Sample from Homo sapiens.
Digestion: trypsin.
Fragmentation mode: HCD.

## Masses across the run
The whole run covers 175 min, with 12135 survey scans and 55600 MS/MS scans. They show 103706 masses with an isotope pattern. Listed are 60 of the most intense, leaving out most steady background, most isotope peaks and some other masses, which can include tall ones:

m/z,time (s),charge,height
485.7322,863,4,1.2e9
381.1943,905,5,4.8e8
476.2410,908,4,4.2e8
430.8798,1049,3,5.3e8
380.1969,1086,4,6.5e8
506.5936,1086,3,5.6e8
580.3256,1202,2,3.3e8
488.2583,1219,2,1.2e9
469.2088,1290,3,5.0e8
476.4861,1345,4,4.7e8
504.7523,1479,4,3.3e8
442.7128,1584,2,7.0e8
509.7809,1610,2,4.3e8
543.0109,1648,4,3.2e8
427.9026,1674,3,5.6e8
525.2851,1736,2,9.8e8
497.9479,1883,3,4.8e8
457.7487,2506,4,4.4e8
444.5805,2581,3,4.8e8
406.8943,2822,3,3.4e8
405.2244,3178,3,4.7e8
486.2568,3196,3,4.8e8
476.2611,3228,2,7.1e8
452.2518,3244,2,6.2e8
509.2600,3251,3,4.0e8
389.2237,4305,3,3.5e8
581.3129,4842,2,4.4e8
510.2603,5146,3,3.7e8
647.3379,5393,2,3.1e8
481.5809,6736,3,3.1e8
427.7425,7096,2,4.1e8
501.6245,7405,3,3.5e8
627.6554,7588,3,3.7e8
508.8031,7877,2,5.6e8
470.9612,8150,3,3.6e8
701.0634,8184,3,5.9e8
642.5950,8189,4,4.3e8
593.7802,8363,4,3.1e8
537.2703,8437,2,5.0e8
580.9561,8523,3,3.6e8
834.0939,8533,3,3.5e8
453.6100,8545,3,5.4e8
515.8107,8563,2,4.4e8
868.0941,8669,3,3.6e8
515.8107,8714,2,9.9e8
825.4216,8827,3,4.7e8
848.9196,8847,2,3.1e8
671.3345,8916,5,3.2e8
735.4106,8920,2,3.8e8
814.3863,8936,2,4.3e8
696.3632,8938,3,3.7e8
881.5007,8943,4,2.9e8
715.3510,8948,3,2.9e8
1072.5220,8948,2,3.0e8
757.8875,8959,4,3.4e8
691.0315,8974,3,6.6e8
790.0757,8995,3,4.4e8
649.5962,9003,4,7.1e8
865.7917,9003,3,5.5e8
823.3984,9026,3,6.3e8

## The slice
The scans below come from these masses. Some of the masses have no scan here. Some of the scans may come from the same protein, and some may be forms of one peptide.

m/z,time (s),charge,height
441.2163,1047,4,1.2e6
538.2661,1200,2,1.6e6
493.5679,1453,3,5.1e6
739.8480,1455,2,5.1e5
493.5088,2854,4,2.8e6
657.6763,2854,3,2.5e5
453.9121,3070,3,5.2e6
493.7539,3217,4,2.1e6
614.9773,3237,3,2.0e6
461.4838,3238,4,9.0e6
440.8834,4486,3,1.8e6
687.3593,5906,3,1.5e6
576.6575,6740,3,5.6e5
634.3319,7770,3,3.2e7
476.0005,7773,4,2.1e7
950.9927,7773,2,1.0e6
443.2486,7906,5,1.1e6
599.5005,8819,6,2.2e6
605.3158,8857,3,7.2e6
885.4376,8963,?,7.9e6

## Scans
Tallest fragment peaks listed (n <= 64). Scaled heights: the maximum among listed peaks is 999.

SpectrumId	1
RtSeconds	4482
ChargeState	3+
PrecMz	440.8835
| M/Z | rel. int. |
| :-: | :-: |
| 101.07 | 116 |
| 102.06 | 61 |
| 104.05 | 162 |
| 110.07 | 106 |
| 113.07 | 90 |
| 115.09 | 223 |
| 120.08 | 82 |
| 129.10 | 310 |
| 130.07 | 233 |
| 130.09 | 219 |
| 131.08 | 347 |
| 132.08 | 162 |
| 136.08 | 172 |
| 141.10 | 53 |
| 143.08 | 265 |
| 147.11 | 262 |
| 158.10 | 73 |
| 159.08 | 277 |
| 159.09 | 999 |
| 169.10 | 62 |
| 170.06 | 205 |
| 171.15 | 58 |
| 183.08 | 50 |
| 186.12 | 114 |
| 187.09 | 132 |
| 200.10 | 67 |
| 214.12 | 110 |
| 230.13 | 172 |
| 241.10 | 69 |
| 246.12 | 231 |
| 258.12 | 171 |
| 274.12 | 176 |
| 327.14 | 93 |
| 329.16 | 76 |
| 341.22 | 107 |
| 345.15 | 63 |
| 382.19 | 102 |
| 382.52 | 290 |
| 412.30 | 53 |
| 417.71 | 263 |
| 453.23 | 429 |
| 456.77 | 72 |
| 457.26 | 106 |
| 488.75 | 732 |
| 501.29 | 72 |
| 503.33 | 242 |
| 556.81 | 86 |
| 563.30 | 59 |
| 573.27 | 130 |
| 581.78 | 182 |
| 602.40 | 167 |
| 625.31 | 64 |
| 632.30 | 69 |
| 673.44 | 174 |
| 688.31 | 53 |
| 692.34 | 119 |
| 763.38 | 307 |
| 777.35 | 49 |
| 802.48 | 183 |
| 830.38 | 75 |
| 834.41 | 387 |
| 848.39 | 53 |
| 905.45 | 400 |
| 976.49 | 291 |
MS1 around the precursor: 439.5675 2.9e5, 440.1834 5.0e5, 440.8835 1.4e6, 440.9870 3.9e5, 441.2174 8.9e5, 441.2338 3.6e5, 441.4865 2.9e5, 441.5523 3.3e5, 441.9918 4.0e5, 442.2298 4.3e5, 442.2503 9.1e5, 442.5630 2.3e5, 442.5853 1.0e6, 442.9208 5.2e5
ID: ASWAAAAERMEK
Confidence: very strong
Protein: Junction-mediating and -regulatory protein (JMY, Q8N9B5)
Fragment assignments: imm. E at 102.06, imm. M at 104.05, int AA-CO at 115.09, y1-H2O at 129.10, y1-NH3 at 130.09, a2 at 131.08, int AA at 143.08, y1 at 147.11, b2 at 159.08, imm. W at 159.09, int AAA at 214.12, int WA-CO at 230.13, int SW-CO at 246.12, int WA at 258.12, int SW at 274.12, b3-H2O at 327.14, int WAA at 329.16, b3 at 345.15, y6²⁺ at 382.19, y7²⁺ at 417.71, y8²⁺ at 453.23, y9²⁺ at 488.75, y4 at 563.30, y10-NH3²⁺ at 573.27, y10²⁺ at 581.78, y11²⁺ at 625.31, y5 at 692.34, y6 at 763.38, y7 at 834.41, y8 at 905.45, y9 at 976.49

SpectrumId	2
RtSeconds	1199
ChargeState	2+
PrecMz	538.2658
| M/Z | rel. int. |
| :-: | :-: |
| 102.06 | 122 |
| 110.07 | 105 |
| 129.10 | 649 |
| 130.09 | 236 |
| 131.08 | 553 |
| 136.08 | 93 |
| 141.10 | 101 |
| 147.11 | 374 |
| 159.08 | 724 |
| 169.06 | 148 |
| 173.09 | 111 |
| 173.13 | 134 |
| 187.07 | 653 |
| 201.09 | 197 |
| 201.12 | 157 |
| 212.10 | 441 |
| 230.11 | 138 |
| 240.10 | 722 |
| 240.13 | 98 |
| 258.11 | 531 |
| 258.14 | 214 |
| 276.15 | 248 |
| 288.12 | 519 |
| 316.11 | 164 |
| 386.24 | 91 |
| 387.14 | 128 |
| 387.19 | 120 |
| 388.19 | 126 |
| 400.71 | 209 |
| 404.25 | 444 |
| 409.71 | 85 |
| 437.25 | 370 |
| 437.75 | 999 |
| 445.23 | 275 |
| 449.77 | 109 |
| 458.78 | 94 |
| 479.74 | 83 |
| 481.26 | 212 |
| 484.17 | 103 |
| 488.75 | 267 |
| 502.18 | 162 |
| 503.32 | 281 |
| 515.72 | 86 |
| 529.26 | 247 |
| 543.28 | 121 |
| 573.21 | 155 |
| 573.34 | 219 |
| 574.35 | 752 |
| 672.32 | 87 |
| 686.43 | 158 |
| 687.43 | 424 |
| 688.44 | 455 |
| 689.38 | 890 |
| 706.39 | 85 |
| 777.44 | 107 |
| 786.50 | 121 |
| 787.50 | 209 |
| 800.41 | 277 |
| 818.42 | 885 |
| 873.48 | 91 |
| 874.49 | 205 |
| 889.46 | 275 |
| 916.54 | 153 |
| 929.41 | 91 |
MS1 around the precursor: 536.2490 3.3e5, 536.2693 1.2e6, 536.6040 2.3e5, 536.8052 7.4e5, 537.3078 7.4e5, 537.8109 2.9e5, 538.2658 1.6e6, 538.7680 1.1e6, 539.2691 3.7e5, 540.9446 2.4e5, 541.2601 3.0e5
ID: (ac)-GSAEDAVKEK
Confidence: very strong
Protein: Small G protein signaling modulator 2 (SGSM2, O43147)
Fragment assignments: imm. E at 102.06, y1-H2O at 129.10, y1-NH3 at 130.09, y1 at 147.11, a2 at 159.08, b2-H2O at 169.06, int AE-CO at 173.09, b2 at 187.07, int AE at 201.09, a3 at 230.11, b3-H2O at 240.10, b3 at 258.11, y2-H2O at 258.14, y2 at 276.15, int SAE at 288.12, int AED at 316.11, y3-H2O at 386.24, y7-H2O²⁺ at 400.71, y3 at 404.25, y7²⁺ at 409.71, y8²⁺ at 445.23, y9-H2O²⁺ at 479.74, b5-H2O at 484.17, y9²⁺ at 488.75, b5 at 502.18, y4 at 503.32, precursor-H2O²⁺ at 529.26, b6 at 573.21, y5 at 574.35, y6 at 689.38, y7-H2O at 800.41, y7 at 818.42, y8 at 889.46, b9 at 929.41

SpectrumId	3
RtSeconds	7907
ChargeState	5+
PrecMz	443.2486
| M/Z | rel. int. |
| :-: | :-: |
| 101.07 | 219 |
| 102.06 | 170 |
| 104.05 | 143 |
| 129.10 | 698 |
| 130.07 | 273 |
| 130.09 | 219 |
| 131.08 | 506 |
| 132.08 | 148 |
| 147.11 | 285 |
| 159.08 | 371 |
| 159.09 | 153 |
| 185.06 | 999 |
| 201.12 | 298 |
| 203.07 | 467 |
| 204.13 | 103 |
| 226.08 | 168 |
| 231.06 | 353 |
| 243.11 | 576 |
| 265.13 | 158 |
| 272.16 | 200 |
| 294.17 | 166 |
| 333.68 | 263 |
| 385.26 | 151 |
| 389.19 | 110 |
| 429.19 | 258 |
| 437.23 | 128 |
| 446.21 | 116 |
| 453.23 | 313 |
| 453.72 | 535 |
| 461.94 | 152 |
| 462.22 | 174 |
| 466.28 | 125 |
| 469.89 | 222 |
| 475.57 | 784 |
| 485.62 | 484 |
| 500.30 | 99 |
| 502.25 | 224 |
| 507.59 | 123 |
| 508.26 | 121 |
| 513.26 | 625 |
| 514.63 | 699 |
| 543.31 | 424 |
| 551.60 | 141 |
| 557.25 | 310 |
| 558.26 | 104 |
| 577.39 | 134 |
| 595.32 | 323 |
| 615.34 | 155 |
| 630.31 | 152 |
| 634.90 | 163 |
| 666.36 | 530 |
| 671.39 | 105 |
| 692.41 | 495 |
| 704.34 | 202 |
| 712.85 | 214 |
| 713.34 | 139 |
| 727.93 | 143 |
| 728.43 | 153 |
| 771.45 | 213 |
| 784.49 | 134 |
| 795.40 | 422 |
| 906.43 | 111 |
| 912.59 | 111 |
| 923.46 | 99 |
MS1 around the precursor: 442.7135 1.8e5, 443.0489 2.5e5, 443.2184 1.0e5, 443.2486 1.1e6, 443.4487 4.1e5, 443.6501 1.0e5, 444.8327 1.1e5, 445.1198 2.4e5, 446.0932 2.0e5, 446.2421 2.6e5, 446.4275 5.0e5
ID: no reliable match

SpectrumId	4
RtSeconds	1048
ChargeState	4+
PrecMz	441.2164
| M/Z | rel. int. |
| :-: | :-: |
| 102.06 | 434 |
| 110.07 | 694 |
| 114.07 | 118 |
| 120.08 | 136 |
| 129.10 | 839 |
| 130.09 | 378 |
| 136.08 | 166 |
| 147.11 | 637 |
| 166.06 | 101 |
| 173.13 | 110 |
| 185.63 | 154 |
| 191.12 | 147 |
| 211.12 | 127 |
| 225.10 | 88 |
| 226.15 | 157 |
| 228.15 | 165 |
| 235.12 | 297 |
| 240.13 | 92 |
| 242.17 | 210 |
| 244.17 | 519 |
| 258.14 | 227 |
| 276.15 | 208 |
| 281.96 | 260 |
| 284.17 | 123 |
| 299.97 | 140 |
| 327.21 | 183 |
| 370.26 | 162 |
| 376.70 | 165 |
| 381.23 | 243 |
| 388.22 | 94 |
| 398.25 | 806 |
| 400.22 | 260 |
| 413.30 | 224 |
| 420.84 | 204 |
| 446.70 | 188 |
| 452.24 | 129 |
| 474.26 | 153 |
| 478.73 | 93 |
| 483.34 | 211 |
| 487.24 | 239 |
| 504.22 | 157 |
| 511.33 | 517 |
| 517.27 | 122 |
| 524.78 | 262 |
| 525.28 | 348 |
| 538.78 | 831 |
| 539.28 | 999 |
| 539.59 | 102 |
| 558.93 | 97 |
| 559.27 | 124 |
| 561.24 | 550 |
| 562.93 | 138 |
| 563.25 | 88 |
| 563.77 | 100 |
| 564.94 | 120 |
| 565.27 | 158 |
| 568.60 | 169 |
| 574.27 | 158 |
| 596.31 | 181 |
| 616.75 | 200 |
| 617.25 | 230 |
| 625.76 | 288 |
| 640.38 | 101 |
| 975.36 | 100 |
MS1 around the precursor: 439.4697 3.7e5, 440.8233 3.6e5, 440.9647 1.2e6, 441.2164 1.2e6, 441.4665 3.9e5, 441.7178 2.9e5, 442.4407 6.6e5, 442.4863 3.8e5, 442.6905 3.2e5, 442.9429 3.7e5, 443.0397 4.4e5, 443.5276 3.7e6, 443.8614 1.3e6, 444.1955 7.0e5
ID: no peptide assigned

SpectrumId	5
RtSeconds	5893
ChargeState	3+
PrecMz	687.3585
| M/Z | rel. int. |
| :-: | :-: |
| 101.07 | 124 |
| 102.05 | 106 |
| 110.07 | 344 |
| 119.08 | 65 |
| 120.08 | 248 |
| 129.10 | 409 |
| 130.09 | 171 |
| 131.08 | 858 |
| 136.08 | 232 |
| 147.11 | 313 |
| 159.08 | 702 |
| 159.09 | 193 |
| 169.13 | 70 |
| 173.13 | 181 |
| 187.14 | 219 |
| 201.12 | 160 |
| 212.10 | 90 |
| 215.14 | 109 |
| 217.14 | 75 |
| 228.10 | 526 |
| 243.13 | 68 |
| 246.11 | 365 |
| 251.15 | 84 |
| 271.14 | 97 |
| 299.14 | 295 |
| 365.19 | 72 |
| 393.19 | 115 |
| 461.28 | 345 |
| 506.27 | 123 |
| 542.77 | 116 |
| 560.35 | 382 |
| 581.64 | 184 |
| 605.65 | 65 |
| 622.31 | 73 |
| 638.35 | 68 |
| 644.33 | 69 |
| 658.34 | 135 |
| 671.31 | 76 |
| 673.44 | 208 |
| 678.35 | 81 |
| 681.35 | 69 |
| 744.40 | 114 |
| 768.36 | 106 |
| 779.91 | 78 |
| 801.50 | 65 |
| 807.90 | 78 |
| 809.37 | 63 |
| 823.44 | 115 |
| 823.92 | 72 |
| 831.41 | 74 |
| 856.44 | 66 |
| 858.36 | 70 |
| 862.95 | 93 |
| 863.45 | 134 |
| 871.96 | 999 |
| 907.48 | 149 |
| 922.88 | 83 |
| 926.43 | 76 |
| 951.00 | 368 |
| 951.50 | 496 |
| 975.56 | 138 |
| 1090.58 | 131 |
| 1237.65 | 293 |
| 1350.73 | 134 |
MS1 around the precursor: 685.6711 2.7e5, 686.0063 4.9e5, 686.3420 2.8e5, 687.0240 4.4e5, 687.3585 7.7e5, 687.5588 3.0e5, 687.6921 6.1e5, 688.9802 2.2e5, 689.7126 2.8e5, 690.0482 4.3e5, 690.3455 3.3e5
ID: SASAPSAHLFDSSQLVSARK via the M+1 peak
Confidence: very strong
Protein: Junction-mediating and -regulatory protein (JMY, Q8N9B5)
Fragment assignments: imm. Q at 101.07, imm. H at 110.07, imm. F at 120.08, y1-H2O at 129.10, y1-NH3 at 130.09, a2 at 131.08, y1 at 147.11, b2 at 159.08, b3-H2O at 228.10, b3 at 246.11, int HL at 251.15, b4-H2O at 299.14, int PSAH at 393.19, y4 at 461.28, int PSAHL at 506.27, b11²⁺ at 542.77, y5 at 560.35, y6 at 673.44, precursor-NH3³⁺ at 681.35, y13²⁺ at 744.40, y14²⁺ at 779.91, y7 at 801.50, y15²⁺ at 823.44, y16-H2O²⁺ at 862.95, y16-NH3²⁺ at 863.45, y16²⁺ at 871.96, y17²⁺ at 907.48, y18²⁺ at 951.00, y18²⁺ M+1 at 951.50, y9 at 975.56, y10 at 1090.58, y11 at 1237.65, y12 at 1350.73

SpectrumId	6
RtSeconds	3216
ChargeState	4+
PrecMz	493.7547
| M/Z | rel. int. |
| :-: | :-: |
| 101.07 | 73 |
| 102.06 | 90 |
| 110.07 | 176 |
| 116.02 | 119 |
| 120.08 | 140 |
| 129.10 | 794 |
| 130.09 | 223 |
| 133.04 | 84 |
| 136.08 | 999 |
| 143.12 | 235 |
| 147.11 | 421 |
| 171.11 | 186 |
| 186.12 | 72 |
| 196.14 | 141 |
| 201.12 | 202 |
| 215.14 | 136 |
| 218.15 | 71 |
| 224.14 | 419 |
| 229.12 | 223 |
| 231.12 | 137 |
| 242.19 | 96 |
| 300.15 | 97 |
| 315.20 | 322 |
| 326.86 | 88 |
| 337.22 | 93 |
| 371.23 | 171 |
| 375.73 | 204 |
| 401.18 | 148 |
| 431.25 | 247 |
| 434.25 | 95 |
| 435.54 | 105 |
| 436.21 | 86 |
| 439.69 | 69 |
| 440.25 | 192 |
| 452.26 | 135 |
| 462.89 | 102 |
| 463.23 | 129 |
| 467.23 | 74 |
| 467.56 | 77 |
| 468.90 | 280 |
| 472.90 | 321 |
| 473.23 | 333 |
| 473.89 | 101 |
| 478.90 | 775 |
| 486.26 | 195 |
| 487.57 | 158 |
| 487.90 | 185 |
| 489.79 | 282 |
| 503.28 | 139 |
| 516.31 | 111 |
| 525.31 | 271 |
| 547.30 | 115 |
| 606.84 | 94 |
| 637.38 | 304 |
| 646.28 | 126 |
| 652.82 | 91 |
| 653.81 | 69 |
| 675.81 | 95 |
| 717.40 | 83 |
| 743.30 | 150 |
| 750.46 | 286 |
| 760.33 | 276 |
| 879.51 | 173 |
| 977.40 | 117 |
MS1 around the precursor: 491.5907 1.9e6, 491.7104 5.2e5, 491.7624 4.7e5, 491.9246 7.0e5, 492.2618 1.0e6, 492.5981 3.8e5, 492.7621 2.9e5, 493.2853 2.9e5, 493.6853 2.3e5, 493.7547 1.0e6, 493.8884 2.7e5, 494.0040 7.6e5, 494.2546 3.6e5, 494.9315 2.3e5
ID: KLEN(deam)C(cam)NYAVELGKHPAK
Confidence: strong
Protein: Plastin-3 (PLS3, P13797)
Fragment assignments: imm. E at 102.06, imm. H at 110.07, y1-H2O at 129.10, y1-NH3 at 130.09, imm. C(cam) at 133.04, imm. Y at 136.08, int AV-CO at 143.12, y1 at 147.11, int AV at 171.11, int GK at 186.12, y2-NH3 at 201.12, y2 at 218.15, int VE at 229.12, b2 at 242.19, int AVE at 300.15, y3 at 315.20, y9³⁺ at 326.86, b3 at 371.23, y7²⁺ at 375.73, y8-H2O²⁺ at 431.25, y4-H2O at 434.25, y8²⁺ at 440.25, y4 at 452.26, b4 at 486.26, y9²⁺ at 489.79, y10²⁺ at 525.31, y11²⁺ at 606.84, y6 at 637.38, b6-NH3 at 743.30, y7 at 750.46, b6 at 760.33, y8 at 879.51, b8-NH3 at 977.40

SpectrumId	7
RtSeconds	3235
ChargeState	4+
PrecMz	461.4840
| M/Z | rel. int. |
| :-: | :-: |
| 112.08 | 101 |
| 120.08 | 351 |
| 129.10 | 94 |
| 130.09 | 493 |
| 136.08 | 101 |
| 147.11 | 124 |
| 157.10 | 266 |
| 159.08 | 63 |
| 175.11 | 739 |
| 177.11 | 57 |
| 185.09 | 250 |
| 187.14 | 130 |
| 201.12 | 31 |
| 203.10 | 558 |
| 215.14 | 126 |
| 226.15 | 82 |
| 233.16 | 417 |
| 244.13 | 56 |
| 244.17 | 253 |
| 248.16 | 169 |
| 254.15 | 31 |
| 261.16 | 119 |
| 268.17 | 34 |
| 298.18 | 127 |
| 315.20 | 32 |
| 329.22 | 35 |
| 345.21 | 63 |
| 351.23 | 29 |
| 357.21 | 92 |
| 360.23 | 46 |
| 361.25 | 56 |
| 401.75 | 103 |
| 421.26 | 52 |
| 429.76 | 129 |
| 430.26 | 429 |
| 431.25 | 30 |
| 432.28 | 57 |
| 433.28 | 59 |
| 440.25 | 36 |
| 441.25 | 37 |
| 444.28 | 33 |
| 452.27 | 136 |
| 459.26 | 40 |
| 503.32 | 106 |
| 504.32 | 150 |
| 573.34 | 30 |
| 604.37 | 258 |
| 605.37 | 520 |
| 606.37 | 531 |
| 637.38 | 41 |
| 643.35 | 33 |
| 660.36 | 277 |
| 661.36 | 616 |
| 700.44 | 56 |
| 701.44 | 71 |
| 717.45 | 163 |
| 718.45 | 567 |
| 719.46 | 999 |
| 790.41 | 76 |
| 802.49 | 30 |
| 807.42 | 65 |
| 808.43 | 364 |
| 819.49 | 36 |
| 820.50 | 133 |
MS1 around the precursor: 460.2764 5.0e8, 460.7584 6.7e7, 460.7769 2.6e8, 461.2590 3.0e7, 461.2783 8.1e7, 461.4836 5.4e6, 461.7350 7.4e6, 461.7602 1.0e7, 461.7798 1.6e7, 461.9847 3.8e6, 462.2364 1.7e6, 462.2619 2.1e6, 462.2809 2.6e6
Against scan 6, this peptide measures about 129.08 Da lighter. Shared peaks include scan 6's y1, y3, y4, y6 and y8²⁺.
ID: LENC(cam)NYAVELGKHPAK
Confidence: strong
Protein: Plastin-3 (PLS3, P13797)
Fragment assignments: y1-H2O at 129.10, y1-NH3 at 130.09, imm. Y at 136.08, y1 at 147.11, y2-NH3 at 201.12, a2 at 215.14, y3-NH3 at 298.18, y3 at 315.20, y8-H2O²⁺ at 431.25, y8²⁺ at 440.25, y4 at 452.27, y6 at 637.38
Another precursor seems to contribute: IFSEVTPK (2+), giving y2 at 244.17, b2 at 261.16, y3 at 345.21, y4 at 444.28, y6 at 660.36, y7 at 807.42

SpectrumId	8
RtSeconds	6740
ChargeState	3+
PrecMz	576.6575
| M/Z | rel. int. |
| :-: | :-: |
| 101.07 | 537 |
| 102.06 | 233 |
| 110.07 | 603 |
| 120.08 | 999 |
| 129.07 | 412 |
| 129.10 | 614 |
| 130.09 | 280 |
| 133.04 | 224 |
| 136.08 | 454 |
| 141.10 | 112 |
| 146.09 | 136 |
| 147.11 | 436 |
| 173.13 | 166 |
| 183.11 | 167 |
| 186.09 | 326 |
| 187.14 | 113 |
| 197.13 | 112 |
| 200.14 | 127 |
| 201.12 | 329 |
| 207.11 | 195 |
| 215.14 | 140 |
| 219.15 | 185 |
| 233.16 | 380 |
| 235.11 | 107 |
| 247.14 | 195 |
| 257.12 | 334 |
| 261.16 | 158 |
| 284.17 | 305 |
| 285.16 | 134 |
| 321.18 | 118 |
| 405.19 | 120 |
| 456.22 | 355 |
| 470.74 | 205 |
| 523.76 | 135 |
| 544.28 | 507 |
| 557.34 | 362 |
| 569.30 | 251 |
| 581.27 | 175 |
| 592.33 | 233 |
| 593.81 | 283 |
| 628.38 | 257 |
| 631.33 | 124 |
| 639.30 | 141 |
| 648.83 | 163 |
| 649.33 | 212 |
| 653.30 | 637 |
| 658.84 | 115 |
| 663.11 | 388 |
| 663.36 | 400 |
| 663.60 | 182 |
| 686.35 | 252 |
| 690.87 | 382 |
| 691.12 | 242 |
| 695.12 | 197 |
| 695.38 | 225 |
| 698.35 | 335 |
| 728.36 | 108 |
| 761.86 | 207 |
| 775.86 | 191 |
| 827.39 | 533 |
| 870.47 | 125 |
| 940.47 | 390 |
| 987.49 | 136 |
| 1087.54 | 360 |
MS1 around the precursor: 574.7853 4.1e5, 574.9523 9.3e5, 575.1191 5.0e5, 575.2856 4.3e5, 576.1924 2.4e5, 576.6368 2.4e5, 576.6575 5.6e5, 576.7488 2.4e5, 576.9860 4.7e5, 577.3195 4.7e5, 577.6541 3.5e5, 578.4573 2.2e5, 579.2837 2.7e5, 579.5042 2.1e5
ID: AYFHLLNQIAPKGQK
Confidence: strong
Protein: Plastin-3 (PLS3, P13797)
Fragment assignments: imm. Q at 101.07, imm. H at 110.07, imm. F at 120.08, y1-H2O at 129.10, y1-NH3 at 130.09, imm. Y at 136.08, y1 at 147.11, a2 at 207.11, b2 at 235.11, y5 at 557.34, y6 at 628.38

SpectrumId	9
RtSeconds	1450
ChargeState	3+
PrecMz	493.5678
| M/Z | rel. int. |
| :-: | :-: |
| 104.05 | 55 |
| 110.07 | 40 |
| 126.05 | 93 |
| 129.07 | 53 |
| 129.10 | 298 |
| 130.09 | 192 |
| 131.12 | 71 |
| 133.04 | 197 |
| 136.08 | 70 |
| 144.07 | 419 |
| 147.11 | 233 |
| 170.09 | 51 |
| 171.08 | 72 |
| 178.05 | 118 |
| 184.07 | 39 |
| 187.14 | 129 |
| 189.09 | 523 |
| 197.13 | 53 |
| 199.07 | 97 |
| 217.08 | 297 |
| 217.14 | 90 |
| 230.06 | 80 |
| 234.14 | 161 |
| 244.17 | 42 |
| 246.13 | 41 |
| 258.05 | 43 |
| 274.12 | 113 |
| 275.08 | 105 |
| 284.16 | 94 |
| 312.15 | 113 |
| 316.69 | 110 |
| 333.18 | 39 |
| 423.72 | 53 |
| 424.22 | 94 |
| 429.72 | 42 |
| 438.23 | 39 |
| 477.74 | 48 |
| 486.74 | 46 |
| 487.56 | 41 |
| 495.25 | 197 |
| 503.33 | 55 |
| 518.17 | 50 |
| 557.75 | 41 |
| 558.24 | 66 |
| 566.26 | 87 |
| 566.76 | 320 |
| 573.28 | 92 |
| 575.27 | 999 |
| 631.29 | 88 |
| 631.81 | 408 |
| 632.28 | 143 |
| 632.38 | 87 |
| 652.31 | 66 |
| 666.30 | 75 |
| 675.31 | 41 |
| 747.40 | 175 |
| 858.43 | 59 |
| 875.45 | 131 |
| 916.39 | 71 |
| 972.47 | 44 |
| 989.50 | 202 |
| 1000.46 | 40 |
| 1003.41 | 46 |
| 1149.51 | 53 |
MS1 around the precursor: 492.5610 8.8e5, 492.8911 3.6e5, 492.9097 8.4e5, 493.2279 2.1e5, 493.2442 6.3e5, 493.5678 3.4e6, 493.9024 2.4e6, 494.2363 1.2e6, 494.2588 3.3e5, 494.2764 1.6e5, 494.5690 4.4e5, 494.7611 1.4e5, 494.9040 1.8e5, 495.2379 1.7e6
ID: DTIC(cam)NQDERISK
Confidence: very strong
Protein: Coronin-1C (CORO1C, Q9ULV4)
Fragment assignments: y1-H2O at 129.10, y1-NH3 at 130.09, imm. C(cam) at 133.04, y1 at 147.11, a2 at 189.09, b2-H2O at 199.07, b2 at 217.08, y2 at 234.14, int IC(cam)-CO at 246.13, int IC(cam) at 274.12, int C(cam)N at 275.08, b3-H2O at 312.15, y5²⁺ at 316.69, y7-NH3²⁺ at 429.72, y7²⁺ at 438.23, y8-NH3²⁺ at 486.74, precursor-H2O³⁺ at 487.56, y8²⁺ at 495.25, y4 at 503.33, int C(cam)NQD at 518.17, y9-H2O²⁺ at 566.26, y9-NH3²⁺ at 566.76, y9²⁺ at 575.27, y10²⁺ at 631.81, y6 at 747.40, y7-NH3 at 858.43, y7 at 875.45, y8-NH3 at 972.47, y8 at 989.50

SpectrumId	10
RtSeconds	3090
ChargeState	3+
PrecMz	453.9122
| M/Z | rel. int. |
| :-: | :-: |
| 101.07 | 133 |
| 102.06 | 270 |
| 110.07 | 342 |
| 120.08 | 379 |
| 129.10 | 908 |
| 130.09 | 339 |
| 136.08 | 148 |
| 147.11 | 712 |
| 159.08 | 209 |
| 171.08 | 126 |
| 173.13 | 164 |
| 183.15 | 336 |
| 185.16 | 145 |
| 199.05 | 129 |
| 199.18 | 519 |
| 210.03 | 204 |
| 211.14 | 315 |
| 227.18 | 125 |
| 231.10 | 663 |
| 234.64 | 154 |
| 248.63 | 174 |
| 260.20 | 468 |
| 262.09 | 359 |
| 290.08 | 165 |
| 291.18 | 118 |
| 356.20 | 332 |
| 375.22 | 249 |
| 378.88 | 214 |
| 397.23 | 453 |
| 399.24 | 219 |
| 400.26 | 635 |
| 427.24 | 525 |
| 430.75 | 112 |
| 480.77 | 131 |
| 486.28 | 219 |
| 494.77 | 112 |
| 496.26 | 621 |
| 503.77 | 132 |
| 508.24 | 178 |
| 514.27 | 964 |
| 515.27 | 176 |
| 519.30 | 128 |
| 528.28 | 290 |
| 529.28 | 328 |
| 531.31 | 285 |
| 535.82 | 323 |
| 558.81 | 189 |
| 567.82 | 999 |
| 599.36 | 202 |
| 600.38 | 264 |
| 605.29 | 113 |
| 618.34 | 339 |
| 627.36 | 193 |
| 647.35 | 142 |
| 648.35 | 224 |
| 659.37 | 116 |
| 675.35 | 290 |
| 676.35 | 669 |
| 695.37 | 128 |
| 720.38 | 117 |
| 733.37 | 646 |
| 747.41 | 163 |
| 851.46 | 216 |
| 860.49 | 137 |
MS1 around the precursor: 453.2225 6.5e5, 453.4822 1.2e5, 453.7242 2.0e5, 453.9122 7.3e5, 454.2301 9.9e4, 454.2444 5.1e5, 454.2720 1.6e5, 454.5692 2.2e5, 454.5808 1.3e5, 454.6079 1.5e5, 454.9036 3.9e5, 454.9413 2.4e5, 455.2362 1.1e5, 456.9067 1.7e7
ID: C(cam)EPIIM(ox)TVPRK
Confidence: moderate
Protein: Coronin-1C (CORO1C, Q9ULV4) (or a close relative), if the peptide is right
Fragment assignments: imm. E at 102.06, y1-H2O at 129.10, y1-NH3 at 130.09, y1 at 147.11, a2 at 262.09, b2 at 290.08, y7²⁺ at 430.75, y9²⁺ at 535.82, y5 at 600.38, y6 at 747.41, y7 at 860.49

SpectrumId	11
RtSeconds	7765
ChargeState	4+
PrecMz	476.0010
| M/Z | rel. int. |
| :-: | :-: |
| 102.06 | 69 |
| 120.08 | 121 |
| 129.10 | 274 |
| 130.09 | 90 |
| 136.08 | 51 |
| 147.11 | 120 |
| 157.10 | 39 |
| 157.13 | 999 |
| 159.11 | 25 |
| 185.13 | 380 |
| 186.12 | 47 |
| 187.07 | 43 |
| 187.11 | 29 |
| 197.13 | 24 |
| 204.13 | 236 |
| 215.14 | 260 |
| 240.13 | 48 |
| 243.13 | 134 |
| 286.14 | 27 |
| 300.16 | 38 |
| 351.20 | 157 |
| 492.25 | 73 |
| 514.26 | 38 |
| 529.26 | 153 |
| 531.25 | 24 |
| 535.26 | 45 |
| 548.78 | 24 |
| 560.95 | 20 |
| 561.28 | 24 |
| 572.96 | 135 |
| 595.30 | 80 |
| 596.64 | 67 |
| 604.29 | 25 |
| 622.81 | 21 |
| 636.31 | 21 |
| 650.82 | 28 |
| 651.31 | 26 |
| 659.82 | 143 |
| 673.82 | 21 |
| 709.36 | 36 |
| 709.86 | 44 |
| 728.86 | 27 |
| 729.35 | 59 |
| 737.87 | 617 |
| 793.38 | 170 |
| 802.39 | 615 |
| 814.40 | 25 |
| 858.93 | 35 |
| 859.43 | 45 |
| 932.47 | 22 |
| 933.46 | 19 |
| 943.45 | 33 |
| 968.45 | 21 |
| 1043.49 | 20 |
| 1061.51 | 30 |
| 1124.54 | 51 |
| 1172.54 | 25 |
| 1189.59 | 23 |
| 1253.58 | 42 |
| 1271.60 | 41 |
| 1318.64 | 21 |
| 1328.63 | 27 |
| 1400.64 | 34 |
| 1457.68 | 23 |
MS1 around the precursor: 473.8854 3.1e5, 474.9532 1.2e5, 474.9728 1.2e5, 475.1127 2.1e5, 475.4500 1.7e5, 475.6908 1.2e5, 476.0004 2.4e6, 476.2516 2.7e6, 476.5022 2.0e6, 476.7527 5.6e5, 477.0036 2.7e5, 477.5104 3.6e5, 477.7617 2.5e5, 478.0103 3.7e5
ID: LALEGVEKERDFYFGK
Confidence: very strong
Protein: Microtubule-associated protein RP/EB family member 2 (MAPRE2, Q15555)
Fragment assignments: imm. E at 102.06, imm. F at 120.08, y1-H2O at 129.10, y1-NH3 at 130.09, imm. Y at 136.08, y1 at 147.11, int GV at 157.10, a2 at 157.13, b2 at 185.13, y2-H2O at 186.12, int EG at 187.07, y2-NH3 at 187.11, y2 at 204.13, int LE-CO at 215.14, int LE at 243.13, int EGV at 286.14, int LEG at 300.16, y3 at 351.20, y12³⁺ at 492.25, y4 at 514.26, y8²⁺ at 531.25, y13³⁺ at 535.26, y14³⁺ at 572.96, y9²⁺ at 595.30, y15³⁺ at 596.64, y10-H2O²⁺ at 650.82, y10-NH3²⁺ at 651.31, y10²⁺ at 659.82, y11²⁺ at 709.36, y11²⁺ M+1 at 709.86, y12-H2O²⁺ at 728.86, y12-NH3²⁺ at 729.35, y12²⁺ at 737.87, y13-H2O²⁺ at 793.38, y13²⁺ at 802.39, y14²⁺ at 858.93, y14²⁺ M+1 at 859.43, y8-H2O at 1043.49, y8 at 1061.51, y9 at 1189.59, y10 at 1318.64

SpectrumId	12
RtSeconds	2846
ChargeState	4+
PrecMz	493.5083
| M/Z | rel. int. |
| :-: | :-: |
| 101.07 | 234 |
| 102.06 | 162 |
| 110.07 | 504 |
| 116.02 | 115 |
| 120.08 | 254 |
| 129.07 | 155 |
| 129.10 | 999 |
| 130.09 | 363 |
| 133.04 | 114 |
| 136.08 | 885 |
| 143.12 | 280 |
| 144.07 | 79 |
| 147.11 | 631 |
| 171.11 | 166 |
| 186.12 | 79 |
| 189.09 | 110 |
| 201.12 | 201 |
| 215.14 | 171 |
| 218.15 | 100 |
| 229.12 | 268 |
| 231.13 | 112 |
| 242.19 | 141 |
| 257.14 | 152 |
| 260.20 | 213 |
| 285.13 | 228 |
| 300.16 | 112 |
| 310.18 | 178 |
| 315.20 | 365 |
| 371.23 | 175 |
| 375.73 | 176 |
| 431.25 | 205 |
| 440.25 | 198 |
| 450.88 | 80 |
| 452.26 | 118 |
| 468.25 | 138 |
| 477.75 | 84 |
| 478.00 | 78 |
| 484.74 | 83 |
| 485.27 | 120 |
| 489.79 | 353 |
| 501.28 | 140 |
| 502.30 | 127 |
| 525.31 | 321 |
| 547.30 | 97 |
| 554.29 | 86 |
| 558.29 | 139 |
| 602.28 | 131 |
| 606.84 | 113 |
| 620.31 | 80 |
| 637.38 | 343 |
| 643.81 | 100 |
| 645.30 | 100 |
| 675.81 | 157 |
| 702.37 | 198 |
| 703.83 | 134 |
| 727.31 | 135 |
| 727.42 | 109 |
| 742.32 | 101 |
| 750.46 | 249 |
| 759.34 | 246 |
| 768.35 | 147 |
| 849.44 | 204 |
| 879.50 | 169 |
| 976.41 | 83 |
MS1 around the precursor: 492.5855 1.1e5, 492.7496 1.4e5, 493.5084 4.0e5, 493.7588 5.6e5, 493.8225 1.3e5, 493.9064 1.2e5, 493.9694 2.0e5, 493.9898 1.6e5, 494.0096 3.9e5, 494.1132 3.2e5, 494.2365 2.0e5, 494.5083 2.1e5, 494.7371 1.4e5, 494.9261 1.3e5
Relative to scan 6, this peptide measures about 0.99 Da lighter. Recurring here: that scan's y6, y7, y7²⁺, y8, y8²⁺, y9²⁺, y10²⁺ and y11²⁺. Moved by the same mass: scan 6's b4 to 485.27, b6 to 759.34.
ID: KLENC(cam)NYAVELGKHPAK
Confidence: very strong
Protein: Plastin-3 (PLS3, P13797)
Fragment assignments: imm. E at 102.06, imm. H at 110.07, y1-H2O at 129.10, y1-NH3 at 130.09, imm. C(cam) at 133.04, imm. Y at 136.08, int AV-CO at 143.12, y1 at 147.11, int AV at 171.11, int GK at 186.12, y2-NH3 at 201.12, y2 at 218.15, int VE at 229.12, b2 at 242.19, int AVE at 300.16, y3 at 315.20, b3 at 371.23, y7²⁺ at 375.73, y8-H2O²⁺ at 431.25, y8²⁺ at 440.25, y4 at 452.26, b4-NH3 at 468.25, b4 at 485.27, y9²⁺ at 489.79, y10²⁺ at 525.31, b10-H2O²⁺ at 602.28, y11²⁺ at 606.84, y6 at 637.38, b5 at 645.30, b6-NH3 at 742.32, y7 at 750.46, b6 at 759.34, y8 at 879.50

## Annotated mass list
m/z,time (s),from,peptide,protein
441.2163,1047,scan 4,unknown,-
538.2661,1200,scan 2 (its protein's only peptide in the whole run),(ac)-GSAEDAVKEK,SGSM2 (rests on one peptide)
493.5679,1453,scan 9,DTIC(cam)NQDERISK,CORO1C
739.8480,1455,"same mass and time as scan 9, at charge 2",DTIC(cam)NQDERISK,CORO1C
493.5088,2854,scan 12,KLENC(cam)NYAVELGKHPAK,PLS3
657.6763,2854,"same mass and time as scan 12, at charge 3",KLENC(cam)NYAVELGKHPAK,PLS3
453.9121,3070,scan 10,C(cam)EPIIM(ox)TVPRK (uncertain),"CORO1C (or a close relative), if the peptide is right"
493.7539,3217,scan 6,KLEN(deam)C(cam)NYAVELGKHPAK,PLS3
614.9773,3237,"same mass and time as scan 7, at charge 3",LENC(cam)NYAVELGKHPAK,PLS3
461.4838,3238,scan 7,LENC(cam)NYAVELGKHPAK,PLS3
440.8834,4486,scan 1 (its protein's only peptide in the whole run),ASWAAAAERMEK,JMY (rests on one peptide)
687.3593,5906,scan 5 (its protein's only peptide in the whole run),SASAPSAHLFDSSQLVSARK via the M+1 peak,JMY (rests on one peptide)
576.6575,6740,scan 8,AYFHLLNQIAPKGQK,PLS3
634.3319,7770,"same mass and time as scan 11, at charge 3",LALEGVEKERDFYFGK,MAPRE2
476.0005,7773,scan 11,LALEGVEKERDFYFGK,MAPRE2
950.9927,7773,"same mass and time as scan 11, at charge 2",LALEGVEKERDFYFGK,MAPRE2
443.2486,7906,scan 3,unknown,-
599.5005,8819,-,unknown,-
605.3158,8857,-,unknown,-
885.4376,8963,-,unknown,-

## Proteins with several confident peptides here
- Scans 1 and 5: 2 peptides of Junction-mediating and -regulatory protein (JMY, Q8N9B5). These scans cover residues 468-479 and 854-873 of its 988 residues.
- Scans 6, 7, 8 and 12: 3 peptides of Plastin-3 (PLS3, P13797). These scans cover residues 301-315 and 459-475 of its 630 residues.